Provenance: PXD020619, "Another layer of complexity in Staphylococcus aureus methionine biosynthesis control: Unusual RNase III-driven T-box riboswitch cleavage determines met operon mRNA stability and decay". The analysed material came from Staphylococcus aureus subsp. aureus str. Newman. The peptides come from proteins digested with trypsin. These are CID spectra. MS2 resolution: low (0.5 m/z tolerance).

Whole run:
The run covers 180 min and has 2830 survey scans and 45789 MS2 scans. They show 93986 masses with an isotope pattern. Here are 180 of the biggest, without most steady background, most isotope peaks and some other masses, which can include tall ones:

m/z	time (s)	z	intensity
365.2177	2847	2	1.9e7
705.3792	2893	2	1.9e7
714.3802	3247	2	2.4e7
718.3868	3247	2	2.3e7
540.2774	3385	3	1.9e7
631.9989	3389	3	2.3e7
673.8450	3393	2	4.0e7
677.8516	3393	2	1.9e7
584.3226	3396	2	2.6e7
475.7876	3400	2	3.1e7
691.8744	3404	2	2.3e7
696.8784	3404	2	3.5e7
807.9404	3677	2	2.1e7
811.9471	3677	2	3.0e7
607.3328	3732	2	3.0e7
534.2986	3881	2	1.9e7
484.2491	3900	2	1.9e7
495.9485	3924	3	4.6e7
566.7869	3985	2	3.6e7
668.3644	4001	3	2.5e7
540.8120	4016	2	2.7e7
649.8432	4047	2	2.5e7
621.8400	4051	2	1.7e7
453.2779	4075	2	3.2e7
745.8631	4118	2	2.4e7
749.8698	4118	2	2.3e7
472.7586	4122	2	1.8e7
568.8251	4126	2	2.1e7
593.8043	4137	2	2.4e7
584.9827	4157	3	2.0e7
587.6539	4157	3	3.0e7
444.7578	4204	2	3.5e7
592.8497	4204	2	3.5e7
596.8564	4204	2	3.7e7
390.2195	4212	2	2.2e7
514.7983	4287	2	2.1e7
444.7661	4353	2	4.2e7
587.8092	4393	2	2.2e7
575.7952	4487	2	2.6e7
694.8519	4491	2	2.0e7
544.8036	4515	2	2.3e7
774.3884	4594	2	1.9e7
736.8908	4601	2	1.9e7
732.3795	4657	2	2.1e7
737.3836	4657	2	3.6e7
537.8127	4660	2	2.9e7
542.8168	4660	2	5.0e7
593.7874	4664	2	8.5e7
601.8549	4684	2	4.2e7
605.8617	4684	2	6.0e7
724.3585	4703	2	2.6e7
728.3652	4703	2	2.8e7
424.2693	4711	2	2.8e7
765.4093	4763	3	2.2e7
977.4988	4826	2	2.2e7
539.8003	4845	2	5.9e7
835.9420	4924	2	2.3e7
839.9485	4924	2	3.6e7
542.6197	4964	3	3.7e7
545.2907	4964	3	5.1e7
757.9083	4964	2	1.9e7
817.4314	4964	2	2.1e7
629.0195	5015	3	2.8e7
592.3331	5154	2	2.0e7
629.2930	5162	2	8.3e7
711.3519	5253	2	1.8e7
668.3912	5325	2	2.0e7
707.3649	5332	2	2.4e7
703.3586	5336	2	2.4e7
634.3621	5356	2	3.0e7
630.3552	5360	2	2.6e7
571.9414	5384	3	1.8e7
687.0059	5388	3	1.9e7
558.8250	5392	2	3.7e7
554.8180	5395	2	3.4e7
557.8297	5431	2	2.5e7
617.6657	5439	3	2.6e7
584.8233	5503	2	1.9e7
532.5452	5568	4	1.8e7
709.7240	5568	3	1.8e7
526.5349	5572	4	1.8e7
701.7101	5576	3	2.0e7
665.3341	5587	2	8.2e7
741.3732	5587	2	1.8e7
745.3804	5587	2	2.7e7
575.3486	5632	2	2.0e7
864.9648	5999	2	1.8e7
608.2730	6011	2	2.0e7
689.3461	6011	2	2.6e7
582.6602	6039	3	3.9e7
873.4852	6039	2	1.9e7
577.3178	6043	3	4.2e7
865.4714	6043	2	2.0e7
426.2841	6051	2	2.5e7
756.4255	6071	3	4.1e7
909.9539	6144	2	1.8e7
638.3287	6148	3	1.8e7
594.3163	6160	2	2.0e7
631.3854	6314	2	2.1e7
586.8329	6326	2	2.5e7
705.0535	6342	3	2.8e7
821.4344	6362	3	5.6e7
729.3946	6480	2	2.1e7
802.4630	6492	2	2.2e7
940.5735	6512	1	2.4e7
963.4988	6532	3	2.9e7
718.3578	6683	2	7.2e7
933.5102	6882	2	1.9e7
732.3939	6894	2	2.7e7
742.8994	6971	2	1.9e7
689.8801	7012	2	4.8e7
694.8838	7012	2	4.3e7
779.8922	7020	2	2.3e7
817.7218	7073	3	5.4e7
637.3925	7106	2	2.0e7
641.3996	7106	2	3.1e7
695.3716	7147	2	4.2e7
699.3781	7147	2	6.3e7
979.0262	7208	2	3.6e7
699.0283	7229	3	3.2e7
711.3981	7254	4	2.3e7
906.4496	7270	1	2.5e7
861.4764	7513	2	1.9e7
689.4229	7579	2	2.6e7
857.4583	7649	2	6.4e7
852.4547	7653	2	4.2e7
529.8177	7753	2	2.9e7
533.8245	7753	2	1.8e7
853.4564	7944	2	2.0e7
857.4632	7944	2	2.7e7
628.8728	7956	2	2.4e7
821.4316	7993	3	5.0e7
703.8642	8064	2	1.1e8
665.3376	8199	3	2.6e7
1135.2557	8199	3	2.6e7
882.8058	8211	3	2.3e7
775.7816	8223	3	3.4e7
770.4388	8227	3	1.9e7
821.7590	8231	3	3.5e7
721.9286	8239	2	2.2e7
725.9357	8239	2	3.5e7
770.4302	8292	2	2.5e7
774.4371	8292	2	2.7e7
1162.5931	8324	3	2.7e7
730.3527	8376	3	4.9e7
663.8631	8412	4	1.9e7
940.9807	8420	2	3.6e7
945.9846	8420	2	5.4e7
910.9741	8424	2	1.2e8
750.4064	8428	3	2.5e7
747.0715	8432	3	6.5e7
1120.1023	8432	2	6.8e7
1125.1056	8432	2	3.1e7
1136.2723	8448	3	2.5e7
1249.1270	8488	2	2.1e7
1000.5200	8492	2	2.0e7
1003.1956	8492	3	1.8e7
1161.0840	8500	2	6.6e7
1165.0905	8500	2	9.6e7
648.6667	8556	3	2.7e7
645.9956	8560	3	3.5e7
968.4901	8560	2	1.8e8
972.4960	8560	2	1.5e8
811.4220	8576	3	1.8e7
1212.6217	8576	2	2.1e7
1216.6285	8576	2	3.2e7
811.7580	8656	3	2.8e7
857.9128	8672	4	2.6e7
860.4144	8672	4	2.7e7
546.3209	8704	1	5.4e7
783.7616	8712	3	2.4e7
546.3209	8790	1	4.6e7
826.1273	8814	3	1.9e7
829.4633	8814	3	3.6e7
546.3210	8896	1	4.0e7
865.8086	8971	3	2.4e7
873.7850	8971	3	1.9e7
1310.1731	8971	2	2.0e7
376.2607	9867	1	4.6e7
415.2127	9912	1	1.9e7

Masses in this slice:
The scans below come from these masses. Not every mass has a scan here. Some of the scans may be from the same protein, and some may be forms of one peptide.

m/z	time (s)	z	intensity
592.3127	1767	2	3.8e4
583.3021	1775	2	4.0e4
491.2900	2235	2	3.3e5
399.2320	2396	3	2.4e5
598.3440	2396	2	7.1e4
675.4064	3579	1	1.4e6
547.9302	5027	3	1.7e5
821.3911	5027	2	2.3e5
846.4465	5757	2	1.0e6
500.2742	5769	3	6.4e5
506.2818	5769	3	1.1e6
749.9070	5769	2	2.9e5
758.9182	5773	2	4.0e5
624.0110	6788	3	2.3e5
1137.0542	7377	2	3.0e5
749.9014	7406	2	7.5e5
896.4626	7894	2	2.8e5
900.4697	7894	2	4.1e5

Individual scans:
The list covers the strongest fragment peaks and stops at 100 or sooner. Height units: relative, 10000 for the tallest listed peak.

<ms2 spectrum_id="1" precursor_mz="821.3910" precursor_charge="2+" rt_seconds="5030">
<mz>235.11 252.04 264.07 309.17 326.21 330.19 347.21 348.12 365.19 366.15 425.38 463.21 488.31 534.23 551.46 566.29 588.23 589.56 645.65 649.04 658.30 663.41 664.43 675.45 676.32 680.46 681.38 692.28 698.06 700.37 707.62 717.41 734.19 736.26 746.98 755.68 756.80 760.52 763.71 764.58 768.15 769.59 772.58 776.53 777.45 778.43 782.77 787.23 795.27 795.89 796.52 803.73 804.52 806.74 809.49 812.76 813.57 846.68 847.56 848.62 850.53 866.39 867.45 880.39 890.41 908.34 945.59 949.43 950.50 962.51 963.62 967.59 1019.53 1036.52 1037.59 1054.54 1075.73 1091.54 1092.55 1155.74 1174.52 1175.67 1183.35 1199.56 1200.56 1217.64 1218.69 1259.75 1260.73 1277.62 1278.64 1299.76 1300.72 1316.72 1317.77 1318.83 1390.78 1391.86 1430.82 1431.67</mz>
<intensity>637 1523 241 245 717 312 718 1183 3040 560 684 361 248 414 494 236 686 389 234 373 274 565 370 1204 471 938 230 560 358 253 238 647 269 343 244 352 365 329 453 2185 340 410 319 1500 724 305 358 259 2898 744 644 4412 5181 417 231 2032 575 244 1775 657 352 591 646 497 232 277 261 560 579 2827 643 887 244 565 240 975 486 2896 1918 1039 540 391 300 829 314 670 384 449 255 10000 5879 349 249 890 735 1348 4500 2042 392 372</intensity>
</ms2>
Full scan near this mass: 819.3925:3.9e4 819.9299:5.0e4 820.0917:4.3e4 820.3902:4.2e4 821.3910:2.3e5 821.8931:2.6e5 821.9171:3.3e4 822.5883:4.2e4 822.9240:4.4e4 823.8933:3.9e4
Match: NHIWEDATSYVNGK(+8.01) - 99%
Protein: Aminopeptidase PepS (pepS, A0A0H3K9D2)
Assigned peaks:
mz,ion
326.21,y3
425.38,y4
675.45,y6
776.53,y7
847.56,y8
962.51,y9
1091.54,y10
1277.62,y11
1390.78,y12
764.58,y13++
252.04,b2
365.19,b3
551.46,b4
680.46,b5
795.27,b6
866.39,b7
967.59,b8
1054.54,b9
1217.64,b10
1316.72,b11
1430.82,b12
945.59,y9-NH3
1259.75,y11-H2O
235.11,b2-NH3
347.21,b3-H2O
348.12,b3-NH3
534.23,b4-NH3
663.41,b5-NH3
949.43,b8-H2O
950.50,b8-NH3
1036.52,b9-H2O
1199.56,b10-H2O
812.76,p-H2O++
366.15,b3 13C
676.32,y6 13C
681.38,b5 13C
848.62,y8 13C
963.62,y9 13C
1092.55,y10 13C
1218.69,b10 13C
1278.64,y11 13C
1317.77,b11 13C
1391.86,y12 13C
1431.67,b12 13C

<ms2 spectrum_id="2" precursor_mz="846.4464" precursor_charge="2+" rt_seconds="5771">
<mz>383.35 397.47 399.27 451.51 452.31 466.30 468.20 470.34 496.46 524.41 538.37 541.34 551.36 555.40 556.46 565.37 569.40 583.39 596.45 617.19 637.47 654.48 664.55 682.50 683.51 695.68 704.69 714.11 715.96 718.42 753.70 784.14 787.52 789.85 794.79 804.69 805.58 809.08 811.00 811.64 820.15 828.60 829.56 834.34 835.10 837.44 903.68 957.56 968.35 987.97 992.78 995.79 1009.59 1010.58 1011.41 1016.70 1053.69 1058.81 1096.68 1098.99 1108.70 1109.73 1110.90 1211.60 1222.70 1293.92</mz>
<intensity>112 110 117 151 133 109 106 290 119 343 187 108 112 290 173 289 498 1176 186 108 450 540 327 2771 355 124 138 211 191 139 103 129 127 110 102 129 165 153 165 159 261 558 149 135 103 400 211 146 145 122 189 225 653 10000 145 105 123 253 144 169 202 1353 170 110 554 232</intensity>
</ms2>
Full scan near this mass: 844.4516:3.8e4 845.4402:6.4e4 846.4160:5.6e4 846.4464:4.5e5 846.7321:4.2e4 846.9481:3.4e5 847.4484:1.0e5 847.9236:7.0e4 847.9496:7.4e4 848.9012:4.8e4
Match: LGEVALVPDDSPISNR(+10.01) - 90%
Protein: Aminopeptidase PepS (pepS, A0A0H3K9D2)
Assigned peaks:
mz,ion
1010.58,y9
1109.73,y10
1222.70,y11
470.34,b5
583.39,b6
682.50,b7
1009.59,b10
565.37,b6-H2O
664.55,b7-H2O
654.48,a7
837.44,p-H2O++
1011.41,y9 13C
1110.90,y10 13C

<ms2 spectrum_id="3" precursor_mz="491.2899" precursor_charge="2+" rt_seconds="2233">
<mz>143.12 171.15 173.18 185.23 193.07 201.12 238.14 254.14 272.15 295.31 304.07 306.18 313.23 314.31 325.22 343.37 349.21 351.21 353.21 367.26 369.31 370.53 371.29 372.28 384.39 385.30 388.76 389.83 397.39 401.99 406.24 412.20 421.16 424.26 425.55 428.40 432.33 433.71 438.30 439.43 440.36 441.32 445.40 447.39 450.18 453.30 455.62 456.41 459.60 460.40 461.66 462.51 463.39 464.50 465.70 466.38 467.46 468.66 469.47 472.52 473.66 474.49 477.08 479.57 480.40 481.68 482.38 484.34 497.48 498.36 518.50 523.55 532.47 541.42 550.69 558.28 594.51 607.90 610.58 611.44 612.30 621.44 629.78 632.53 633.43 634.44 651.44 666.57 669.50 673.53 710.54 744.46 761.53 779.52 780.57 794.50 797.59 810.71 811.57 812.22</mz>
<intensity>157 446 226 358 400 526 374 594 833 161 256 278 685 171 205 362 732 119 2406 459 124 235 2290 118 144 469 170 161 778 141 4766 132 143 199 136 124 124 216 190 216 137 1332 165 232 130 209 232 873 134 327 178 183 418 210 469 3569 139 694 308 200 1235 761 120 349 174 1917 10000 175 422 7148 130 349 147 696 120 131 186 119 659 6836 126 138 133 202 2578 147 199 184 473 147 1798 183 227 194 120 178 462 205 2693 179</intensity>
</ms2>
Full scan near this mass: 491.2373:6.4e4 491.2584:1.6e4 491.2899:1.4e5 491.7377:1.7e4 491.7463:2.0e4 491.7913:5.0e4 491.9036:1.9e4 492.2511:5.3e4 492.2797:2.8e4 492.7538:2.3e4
Match: AVTVIGQQR(+10.01) - 99%
Protein: Acetyl-coenzyme A carboxylase carboxyl transferase subunit alpha (accA, A6QHN4)
Assigned peaks:
mz,ion
185.23,y1
313.23,y2
441.32,y3
498.36,y4
611.44,y5
710.54,y6
811.57,y7
406.24,y7++
171.15,b2
272.15,b3
371.29,b4
541.42,b6
669.50,b7
797.59,b8
254.14,b3-H2O
353.21,b4-H2O
466.38,b5-H2O
482.38,p-H2O++
372.28,b4 13C
467.46,b5-H2O 13C
612.30,y5 13C

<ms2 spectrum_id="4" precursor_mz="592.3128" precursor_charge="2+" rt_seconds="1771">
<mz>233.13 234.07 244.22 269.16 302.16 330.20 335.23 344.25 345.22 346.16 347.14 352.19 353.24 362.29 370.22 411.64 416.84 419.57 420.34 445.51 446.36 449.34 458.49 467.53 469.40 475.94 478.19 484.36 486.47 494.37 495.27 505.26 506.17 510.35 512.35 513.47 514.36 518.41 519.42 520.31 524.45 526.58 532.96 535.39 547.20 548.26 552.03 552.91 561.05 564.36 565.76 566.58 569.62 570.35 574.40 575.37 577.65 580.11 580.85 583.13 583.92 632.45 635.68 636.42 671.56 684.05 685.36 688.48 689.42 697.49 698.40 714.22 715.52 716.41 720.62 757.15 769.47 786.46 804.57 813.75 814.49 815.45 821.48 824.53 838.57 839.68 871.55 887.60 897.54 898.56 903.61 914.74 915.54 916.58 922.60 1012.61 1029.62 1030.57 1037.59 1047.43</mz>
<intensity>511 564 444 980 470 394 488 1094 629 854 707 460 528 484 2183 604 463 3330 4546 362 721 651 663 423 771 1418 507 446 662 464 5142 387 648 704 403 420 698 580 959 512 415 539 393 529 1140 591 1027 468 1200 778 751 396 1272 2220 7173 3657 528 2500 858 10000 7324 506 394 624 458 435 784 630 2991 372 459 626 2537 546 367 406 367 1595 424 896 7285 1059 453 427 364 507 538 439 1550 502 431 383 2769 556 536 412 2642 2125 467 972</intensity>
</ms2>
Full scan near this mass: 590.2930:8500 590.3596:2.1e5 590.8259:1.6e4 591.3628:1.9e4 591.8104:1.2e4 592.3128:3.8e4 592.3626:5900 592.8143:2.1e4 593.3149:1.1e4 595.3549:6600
Match: NR(+10.01)VDGYVTNK(+8.01) - 99%
Protein: Aminopeptidase PepS (pepS, A0A0H3K9D2)
Assigned peaks:
mz,ion
269.16,y2
370.22,y3
469.40,y4
632.45,y5
689.42,y6
903.61,y8
495.27,b4
715.52,b6
814.49,b7
915.54,b8
1029.62,b9
353.24,y3-NH3
362.29,b3-H2O
698.40,b6-NH3
897.54,b8-H2O
1012.61,b9-NH3
786.46,y7-H2O or a7
583.13,p-H2O++
716.41,b6 13C
815.45,b7 13C
916.58,b8 13C
1030.57,b9 13C

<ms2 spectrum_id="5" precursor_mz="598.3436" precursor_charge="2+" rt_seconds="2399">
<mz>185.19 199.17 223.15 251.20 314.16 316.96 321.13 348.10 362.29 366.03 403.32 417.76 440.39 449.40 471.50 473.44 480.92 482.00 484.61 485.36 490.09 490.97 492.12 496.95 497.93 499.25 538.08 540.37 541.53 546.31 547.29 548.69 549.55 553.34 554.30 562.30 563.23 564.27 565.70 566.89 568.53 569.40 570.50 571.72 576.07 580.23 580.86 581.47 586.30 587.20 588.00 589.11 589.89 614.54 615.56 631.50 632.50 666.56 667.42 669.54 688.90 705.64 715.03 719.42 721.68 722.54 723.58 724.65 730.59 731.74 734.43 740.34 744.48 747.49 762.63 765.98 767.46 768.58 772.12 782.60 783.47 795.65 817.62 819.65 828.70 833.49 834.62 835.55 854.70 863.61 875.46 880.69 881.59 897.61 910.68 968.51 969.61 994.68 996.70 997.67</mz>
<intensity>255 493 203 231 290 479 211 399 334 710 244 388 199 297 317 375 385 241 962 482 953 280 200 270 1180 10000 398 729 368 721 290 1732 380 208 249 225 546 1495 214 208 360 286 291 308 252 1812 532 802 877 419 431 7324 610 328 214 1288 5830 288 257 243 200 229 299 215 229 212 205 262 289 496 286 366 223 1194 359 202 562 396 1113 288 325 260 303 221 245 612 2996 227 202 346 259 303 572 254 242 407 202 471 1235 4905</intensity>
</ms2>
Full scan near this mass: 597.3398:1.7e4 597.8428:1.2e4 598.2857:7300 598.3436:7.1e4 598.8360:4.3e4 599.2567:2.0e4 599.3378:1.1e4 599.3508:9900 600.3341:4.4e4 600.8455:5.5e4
Match: VVYSDPTLK(+8.01)R(+10.01) - 99%
Protein: Aminopeptidase PepS (pepS, A0A0H3K9D2)
Assigned peaks:
mz,ion
185.19,y1
632.50,y5
747.49,y6
834.62,y7
997.67,y8
499.25,y8++
548.69,y9++
199.17,b2
362.29,b3
449.40,b4
564.27,b5
875.46,b8
546.31,b5-H2O
744.48,b7-H2O
994.68,b9-NH3
589.11,p-H2O++
547.29,b5-H2O 13C
835.55,y7 13C

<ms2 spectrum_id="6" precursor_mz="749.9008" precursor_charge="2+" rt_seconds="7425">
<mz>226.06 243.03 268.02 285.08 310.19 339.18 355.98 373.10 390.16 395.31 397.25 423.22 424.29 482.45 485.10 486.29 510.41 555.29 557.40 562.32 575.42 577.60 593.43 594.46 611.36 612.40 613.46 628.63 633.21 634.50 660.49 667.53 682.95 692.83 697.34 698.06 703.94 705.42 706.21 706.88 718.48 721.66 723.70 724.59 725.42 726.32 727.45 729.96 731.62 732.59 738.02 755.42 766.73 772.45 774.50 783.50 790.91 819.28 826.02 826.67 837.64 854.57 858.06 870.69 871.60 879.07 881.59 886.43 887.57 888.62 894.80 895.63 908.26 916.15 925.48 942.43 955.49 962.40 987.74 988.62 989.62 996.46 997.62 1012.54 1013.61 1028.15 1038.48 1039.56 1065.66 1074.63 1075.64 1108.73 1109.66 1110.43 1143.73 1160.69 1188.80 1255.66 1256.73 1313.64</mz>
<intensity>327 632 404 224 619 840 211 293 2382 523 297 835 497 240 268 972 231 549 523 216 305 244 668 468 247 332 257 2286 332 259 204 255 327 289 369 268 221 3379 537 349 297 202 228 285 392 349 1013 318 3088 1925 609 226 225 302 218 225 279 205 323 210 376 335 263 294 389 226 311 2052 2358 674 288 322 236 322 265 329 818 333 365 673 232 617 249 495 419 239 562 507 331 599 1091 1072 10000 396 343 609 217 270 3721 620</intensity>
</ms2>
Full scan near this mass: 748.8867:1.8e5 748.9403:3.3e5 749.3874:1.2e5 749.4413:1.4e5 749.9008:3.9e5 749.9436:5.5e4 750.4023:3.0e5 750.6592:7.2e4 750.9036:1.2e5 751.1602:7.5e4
Match: NQFPWVVAAFPSK(+8.01) - 99%
Protein: Aminopeptidase PepS (pepS, A0A0H3K9D2)
Assigned peaks:
mz,ion
339.18,y3
486.29,y4
557.40,y5
727.45,y7
1012.54,y9
1109.66,y10
1256.73,y11
390.16,b3
772.45,b6
871.60,b7
942.43,b8
1160.69,b10
611.36,y6-NH3
226.06,b2-NH3
373.10,b3-NH3
755.42,b6-NH3
925.48,b8-NH3

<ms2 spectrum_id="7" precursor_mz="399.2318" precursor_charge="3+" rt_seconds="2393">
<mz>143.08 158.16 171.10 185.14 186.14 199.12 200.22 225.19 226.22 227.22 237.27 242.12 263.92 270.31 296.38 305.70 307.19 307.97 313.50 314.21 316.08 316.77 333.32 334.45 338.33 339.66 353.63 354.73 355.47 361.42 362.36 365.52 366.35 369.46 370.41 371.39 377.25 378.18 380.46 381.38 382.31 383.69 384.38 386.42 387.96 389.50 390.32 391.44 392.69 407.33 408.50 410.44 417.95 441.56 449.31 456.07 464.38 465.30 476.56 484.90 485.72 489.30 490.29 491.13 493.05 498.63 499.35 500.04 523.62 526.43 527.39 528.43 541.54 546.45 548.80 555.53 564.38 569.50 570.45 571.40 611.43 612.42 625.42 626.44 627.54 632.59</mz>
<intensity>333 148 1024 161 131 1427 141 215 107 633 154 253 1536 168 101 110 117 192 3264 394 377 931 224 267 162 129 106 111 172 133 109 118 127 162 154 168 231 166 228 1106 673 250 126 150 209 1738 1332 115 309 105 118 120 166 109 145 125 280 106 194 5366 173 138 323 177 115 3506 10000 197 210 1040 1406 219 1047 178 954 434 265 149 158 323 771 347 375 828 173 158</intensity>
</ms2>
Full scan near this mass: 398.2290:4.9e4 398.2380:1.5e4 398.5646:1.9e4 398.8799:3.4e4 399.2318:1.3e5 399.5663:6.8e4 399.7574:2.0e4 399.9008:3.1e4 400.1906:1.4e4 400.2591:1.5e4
The same neutral mass as scan 5, at another charge and at about the same time. Shared peaks include that scan's b2, b5, y8++ and y9++.
Match: VVYSDPTLK(+8.01)R(+10.01) - 95%
Protein: Aminopeptidase PepS (pepS, A0A0H3K9D2)
Assigned peaks:
mz,ion
316.77,y5++
499.35,y8++
548.80,y9++
199.12,b2
564.38,b5
171.10,a2

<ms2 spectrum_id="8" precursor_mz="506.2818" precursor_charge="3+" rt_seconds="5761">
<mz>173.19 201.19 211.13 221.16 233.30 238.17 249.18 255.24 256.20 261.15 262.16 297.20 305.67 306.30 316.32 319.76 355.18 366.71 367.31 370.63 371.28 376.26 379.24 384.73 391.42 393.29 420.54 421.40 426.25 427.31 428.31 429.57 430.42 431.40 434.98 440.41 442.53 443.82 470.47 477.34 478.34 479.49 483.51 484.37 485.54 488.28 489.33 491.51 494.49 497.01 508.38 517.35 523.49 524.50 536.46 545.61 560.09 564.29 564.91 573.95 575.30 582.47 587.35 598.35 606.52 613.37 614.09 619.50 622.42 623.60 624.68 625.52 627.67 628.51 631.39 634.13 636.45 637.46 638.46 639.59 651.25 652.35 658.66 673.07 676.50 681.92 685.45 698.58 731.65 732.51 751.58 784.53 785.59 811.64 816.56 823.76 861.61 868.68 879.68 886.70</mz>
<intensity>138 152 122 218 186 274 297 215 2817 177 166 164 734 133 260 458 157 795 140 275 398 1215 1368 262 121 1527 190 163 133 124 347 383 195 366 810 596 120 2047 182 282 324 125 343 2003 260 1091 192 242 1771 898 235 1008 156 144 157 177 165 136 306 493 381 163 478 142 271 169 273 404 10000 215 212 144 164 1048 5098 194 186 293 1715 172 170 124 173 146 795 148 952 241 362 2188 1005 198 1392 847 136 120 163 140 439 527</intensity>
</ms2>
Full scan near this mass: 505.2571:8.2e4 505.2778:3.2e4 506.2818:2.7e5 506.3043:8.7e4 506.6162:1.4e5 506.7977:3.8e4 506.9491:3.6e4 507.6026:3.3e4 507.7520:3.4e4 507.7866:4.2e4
Match: FNR(+10.01)PIFTFIDTK(+8.01) - 99%
Protein: Acetyl-coenzyme A carboxylase carboxyl transferase subunit alpha (accA, A6QHN4)
Assigned peaks:
mz,ion
256.20,y2
371.28,y3
484.37,y4
631.39,y5
732.51,y6
366.71,y6++
879.68,y7
440.41,y7++
497.01,y8++
628.51,y10++
685.45,y11++
428.31,b3
638.46,b5
319.76,b5++
785.59,b6
393.29,b6++
886.70,b7
443.82,b7++
517.35,b8++
573.95,b9++
434.98,b7-H2O++
622.42,b10-H2O++
485.54,y4 13C
639.59,b5 13C

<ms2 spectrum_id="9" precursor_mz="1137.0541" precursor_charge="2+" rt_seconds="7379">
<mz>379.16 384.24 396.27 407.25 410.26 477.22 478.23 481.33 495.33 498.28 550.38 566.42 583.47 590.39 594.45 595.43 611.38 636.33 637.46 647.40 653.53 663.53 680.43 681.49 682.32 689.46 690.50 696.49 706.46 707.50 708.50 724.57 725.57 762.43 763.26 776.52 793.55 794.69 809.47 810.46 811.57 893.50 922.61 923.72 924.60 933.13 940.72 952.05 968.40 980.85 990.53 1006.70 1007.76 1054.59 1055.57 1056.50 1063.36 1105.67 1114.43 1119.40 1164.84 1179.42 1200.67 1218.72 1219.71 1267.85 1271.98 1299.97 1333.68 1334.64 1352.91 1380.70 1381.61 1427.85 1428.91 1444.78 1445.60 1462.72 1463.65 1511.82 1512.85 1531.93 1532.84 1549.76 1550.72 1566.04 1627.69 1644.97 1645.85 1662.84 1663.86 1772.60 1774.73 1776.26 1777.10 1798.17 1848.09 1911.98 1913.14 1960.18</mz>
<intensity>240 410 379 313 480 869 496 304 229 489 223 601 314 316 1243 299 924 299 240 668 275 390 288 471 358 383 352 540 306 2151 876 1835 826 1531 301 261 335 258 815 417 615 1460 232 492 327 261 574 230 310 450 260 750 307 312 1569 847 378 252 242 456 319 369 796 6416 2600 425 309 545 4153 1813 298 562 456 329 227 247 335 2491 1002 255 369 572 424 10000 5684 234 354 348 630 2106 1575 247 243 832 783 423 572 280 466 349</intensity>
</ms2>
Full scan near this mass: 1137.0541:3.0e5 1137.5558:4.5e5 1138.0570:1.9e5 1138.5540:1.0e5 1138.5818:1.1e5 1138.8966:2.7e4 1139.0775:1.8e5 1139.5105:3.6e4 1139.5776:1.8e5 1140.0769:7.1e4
Match: GAANLALISEDPDLMDGIDSQK - 99%
Protein: Aminopeptidase PepS (pepS, A0A0H3K9D2)
Assigned peaks:
mz,ion
477.22,y4
590.39,y5
647.40,y6
762.43,y7
893.50,y8
1006.70,y9
1218.72,y11
1333.68,y12
1462.72,y13
1549.76,y14
1662.84,y15
1960.18,y18
498.28,b6
611.38,b7
724.57,b8
811.57,b9
940.72,b10
1055.57,b11
1380.70,b14
1511.82,b15
1911.98,b19
1200.67,y11-H2O
1444.78,y13-H2O
1445.60,y13-NH3
1645.85,y15-NH3
410.26,b5-NH3
481.33,b6-NH3
594.45,b7-NH3
706.46,b8-H2O
707.50,b8-NH3
793.55,b9-H2O
922.61,b10-H2O
583.47,a7
696.49,a8
595.43,b7-NH3 13C
708.50,b8-NH3 13C
725.57,b8 13C
763.26,y7 13C
1007.76,y9 13C
1056.50,b11 13C
1219.71,y11 13C
1334.64,y12 13C
1381.61,b14 13C
1463.65,y13 13C
1550.72,y14 13C
1663.86,y15 13C

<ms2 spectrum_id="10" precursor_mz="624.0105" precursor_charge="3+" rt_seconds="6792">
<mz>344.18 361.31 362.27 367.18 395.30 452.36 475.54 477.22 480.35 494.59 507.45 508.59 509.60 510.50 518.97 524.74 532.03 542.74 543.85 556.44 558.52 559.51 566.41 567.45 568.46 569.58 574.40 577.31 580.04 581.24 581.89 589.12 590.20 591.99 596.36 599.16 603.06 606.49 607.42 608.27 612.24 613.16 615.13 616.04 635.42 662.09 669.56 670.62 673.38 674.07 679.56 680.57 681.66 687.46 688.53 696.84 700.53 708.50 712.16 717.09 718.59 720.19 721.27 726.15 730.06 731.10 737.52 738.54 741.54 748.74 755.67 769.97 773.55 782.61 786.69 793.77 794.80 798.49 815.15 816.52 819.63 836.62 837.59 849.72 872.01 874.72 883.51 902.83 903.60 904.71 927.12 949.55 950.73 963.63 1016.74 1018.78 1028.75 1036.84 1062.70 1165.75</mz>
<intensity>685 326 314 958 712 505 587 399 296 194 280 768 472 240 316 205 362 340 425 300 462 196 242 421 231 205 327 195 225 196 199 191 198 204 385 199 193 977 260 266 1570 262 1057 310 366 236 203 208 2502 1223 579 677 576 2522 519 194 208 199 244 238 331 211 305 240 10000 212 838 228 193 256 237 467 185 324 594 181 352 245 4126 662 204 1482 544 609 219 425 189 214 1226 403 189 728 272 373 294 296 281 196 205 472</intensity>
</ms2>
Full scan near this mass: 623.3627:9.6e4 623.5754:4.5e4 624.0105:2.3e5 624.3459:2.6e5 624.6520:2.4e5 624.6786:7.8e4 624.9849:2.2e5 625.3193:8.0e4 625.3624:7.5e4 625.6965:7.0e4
Match: QLGIIDDVISEPLGGAHK(+8.01) - 99%
Protein: Acetyl-coenzyme A carboxylase carboxyl transferase subunit alpha (accA, A6QHN4)
Assigned peaks:
mz,ion
687.46,y7
816.52,y8
903.60,y9
1016.74,y10
673.38,y13++
730.06,y14++
815.15,y16++
737.52,b7-H2O
836.62,b8-H2O
688.53,y7 13C
738.54,b7-H2O 13C
904.71,y9 13C

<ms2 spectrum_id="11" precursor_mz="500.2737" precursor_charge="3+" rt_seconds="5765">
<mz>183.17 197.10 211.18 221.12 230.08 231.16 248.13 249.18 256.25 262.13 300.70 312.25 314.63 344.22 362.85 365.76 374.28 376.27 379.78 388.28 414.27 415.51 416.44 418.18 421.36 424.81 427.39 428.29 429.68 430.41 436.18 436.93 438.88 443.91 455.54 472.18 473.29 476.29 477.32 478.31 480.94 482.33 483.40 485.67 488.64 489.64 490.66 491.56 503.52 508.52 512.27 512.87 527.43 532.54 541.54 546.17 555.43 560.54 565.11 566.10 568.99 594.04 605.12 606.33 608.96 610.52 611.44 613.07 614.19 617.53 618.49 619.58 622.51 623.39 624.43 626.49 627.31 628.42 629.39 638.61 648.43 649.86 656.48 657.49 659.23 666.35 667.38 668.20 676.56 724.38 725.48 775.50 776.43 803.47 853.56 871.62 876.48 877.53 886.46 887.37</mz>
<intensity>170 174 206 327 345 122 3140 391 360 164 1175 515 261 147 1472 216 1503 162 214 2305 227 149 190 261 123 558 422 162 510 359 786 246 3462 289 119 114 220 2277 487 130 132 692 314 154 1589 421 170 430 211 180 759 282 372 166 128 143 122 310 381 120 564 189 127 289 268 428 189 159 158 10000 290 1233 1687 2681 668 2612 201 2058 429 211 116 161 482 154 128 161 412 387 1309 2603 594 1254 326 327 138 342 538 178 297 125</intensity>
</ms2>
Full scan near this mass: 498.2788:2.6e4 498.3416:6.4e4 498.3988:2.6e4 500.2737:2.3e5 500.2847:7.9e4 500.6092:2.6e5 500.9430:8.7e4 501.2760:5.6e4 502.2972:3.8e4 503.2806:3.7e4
Match: FNRPIFTFIDTK - 99%
Protein: Acetyl-coenzyme A carboxylase carboxyl transferase subunit alpha (accA, A6QHN4)
Assigned peaks:
mz,ion
248.13,y2
476.29,y4
623.39,y5
724.38,y6
362.85,y6++
619.58,y10++
676.56,y11++
418.18,b3
628.42,b5
775.50,b6
388.28,b6++
876.48,b7
438.88,b7++
512.27,b8++
626.49,b10++
606.33,y5-NH3
617.53,b10-H2O++
477.32,y4 13C
624.43,y5 13C
629.39,b5 13C
725.48,y6 13C
776.43,b6 13C
877.53,b7 13C

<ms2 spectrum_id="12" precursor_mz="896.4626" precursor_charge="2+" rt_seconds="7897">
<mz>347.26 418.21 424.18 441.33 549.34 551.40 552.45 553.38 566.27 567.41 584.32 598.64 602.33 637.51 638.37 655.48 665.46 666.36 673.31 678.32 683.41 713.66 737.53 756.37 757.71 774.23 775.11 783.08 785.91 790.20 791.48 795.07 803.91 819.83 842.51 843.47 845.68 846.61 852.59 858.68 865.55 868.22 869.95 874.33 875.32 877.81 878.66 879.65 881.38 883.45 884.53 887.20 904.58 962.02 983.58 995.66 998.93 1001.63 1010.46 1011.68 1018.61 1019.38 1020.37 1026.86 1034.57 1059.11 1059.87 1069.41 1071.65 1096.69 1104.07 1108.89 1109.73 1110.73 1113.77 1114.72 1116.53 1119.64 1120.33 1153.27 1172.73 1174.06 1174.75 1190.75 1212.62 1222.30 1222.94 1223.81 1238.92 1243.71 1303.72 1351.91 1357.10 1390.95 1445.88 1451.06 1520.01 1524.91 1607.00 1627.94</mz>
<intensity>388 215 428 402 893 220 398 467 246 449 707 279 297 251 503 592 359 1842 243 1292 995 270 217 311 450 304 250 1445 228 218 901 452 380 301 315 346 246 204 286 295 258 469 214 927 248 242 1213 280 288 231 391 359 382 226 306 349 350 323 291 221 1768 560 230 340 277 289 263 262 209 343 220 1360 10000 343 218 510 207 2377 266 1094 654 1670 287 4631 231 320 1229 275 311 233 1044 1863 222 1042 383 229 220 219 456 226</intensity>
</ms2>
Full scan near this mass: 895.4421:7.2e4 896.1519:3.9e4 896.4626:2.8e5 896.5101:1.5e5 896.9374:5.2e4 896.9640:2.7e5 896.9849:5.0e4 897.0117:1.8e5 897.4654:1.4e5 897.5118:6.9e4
Match: GQSESIATNLIEMASLK - 99%
Protein: Acetyl-coenzyme A carboxylase carboxyl transferase subunit alpha (accA, A6QHN4)
Assigned peaks:
mz,ion
347.26,y3
418.21,y4
549.34,y5
678.32,y6
791.48,y7
904.58,y8
1018.61,y9
1119.64,y10
1190.75,y11
1303.72,y12
1390.95,y13
602.33,b6
673.31,b7
1114.72,b11
1243.71,b12
1445.88,b14
1172.73,y11-H2O
584.32,b6-H2O
756.37,b8-H2O
983.58,b10-H2O
1096.69,b11-H2O
1627.94,b16-H2O

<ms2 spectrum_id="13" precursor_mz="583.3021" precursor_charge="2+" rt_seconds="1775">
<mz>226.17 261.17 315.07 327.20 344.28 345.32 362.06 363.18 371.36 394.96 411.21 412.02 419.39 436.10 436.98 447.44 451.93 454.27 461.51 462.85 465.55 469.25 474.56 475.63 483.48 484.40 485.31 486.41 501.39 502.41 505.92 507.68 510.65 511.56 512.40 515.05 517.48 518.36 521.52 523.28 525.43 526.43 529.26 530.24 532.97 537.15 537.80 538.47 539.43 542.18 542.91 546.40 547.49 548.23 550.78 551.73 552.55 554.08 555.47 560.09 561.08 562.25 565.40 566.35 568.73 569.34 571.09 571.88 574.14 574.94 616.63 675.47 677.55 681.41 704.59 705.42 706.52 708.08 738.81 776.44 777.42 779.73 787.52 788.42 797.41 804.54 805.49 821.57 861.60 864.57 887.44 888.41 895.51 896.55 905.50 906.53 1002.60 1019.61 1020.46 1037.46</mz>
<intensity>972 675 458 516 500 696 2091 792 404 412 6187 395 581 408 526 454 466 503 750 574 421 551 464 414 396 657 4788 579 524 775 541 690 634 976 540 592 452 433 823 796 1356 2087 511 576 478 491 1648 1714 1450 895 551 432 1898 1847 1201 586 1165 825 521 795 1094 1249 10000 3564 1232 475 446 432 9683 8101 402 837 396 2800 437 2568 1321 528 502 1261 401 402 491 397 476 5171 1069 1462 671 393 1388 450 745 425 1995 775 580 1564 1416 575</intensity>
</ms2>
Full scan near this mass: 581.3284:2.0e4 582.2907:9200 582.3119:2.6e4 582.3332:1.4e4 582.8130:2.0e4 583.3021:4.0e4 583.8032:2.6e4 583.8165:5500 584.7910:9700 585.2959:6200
Match: NRVDGYVTNK - 99%
Protein: Aminopeptidase PepS (pepS, A0A0H3K9D2)
Assigned peaks:
mz,ion
261.17,y2
681.41,y6
895.51,y8
526.43,y9++
485.31,b4
542.18,b5
705.42,b6
804.54,b7
905.50,b8
1019.61,b9
344.28,y3-H2O
787.52,b7-NH3
887.44,b8-H2O
1002.60,b9-NH3
776.44,a7
574.14,p-H2O++
486.41,b4 13C
706.52,b6 13C
805.49,b7 13C
896.55,y8 13C
906.53,b8 13C

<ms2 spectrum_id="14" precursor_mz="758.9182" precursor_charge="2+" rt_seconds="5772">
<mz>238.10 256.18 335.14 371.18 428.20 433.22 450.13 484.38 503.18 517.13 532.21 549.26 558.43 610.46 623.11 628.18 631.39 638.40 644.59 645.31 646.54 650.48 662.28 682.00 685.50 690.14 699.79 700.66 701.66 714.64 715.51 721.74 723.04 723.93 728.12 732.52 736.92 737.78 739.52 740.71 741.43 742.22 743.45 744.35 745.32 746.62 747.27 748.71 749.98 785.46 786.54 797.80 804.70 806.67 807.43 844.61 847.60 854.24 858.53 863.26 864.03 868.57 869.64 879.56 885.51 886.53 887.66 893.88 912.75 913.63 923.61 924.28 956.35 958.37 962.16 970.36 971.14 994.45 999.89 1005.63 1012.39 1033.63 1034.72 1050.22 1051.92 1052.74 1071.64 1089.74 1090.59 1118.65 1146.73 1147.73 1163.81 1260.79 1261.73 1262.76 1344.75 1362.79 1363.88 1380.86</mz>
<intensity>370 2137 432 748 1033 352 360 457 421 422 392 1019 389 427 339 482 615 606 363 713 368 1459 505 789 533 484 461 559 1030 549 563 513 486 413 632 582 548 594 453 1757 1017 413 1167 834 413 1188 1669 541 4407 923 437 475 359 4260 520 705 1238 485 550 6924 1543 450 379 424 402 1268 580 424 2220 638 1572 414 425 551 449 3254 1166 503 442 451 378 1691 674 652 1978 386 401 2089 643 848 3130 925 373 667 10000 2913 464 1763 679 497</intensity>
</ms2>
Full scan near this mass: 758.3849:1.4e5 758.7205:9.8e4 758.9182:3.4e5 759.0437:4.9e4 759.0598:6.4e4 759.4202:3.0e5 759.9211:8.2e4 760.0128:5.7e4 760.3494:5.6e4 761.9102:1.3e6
The same neutral mass as scan 8, in a different charge state and at about the same time. Recurring here: scan 8's b7, y2, y3, y4, y5, y6, y7 and y11++.
Match: FNR(+10.01)PIFTFIDTK(+8.01) - 99%
Protein: Acetyl-coenzyme A carboxylase carboxyl transferase subunit alpha (accA, A6QHN4)
Assigned peaks:
mz,ion
256.18,y2
371.18,y3
484.38,y4
631.39,y5
732.52,y6
879.56,y7
1089.74,y9
685.50,y11++
428.20,b3
638.40,b5
785.46,b6
886.53,b7
1033.63,b8
1146.73,b9
1261.73,b10
1362.79,b11
715.51,y6-NH3
1071.64,y9-H2O
868.57,b7-H2O
1344.75,b11-H2O
610.46,a5
858.53,a7
1005.63,a8
749.98,p-H2O++
786.54,b6 13C
887.66,b7 13C
1034.72,b8 13C
1090.59,y9 13C
1147.73,b9 13C
1262.76,b10 13C
1363.88,b11 13C

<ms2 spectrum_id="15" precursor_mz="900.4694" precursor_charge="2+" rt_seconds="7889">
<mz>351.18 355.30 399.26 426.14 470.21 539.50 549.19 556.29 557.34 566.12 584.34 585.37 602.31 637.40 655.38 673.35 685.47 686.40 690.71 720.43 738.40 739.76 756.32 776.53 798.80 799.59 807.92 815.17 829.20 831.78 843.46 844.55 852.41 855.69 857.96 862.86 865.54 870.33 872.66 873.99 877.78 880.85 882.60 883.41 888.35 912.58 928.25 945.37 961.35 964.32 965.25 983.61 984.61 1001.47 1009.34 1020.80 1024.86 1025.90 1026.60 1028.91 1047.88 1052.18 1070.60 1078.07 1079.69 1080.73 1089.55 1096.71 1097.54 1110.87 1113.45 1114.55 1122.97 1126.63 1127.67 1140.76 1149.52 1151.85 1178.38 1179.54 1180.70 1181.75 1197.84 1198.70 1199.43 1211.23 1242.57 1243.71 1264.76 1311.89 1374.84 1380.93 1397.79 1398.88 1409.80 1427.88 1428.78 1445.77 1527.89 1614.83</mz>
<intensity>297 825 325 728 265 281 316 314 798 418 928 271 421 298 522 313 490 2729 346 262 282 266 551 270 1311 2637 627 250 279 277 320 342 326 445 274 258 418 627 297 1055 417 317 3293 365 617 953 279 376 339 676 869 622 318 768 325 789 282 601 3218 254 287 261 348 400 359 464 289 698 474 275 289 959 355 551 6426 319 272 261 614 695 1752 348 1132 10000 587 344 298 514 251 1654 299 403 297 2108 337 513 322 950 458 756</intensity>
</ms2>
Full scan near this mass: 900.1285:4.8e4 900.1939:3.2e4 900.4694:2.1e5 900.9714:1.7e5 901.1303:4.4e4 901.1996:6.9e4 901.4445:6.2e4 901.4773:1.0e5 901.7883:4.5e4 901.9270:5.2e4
Relative to scan 12, the neutral mass is about 8.01 Da heavier. Recurring here: that scan's b6, b7, b11, b12 and b14. Shifted by that mass: that scan's y3 to 355.30, y5 to 557.34, y6 to 686.40, y7 to 799.59, y8 to 912.58.
Match: GQSESIATNLIEMASLK(+8.01) - 99%
Protein: Acetyl-coenzyme A carboxylase carboxyl transferase subunit alpha (accA, A6QHN4)
Assigned peaks:
mz,ion
355.30,y3
557.34,y5
686.40,y6
799.59,y7
912.58,y8
1026.60,y9
1127.67,y10
1198.70,y11
1311.89,y12
1398.88,y13
1527.89,y14
1614.83,y15
602.31,b6
673.35,b7
1001.47,b10
1114.55,b11
1243.71,b12
1374.84,b13
1445.77,b14
1180.70,y11-H2O
584.34,b6-H2O
655.38,b7-H2O
756.32,b8-H2O
983.61,b10-H2O

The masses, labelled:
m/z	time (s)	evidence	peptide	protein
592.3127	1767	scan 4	NR(+10.01)VDGYVTNK(+8.01)	pepS
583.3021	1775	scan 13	NRVDGYVTNK	pepS
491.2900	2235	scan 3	AVTVIGQQR(+10.01)	accA
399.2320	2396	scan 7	VVYSDPTLK(+8.01)R(+10.01)	pepS
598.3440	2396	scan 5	VVYSDPTLK(+8.01)R(+10.01)	pepS
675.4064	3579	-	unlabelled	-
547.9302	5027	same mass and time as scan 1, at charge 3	NHIWEDATSYVNGK(+8.01)	pepS
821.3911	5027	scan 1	NHIWEDATSYVNGK(+8.01)	pepS
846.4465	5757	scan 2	LGEVALVPDDSPISNR(+10.01)	pepS
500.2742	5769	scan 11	FNRPIFTFIDTK	accA
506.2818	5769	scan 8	FNR(+10.01)PIFTFIDTK(+8.01)	accA
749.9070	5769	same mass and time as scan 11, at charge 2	FNRPIFTFIDTK	accA
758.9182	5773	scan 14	FNR(+10.01)PIFTFIDTK(+8.01)	accA
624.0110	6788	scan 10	QLGIIDDVISEPLGGAHK(+8.01)	accA
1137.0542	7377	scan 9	GAANLALISEDPDLMDGIDSQK	pepS
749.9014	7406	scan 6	NQFPWVVAAFPSK(+8.01)	pepS
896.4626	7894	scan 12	GQSESIATNLIEMASLK	accA
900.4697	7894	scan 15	GQSESIATNLIEMASLK(+8.01)	accA

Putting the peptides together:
- Scans 1, 2, 4, 5, 6, 7, 9 and 13: 6 peptides of Aminopeptidase PepS (pepS, A0A0H3K9D2). These scans cover residues 60-69, 100-121, 143-155, 231-244, 264-273 and 320-335 of its 418 residues.
- Scans 3, 8, 10, 11, 12, 14 and 15: 4 peptides of Acetyl-coenzyme A carboxylase carboxyl transferase subunit alpha (accA, A6QHN4). These scans cover residues 105-113, 146-157, 169-185 and 253-270 of its 314 residues.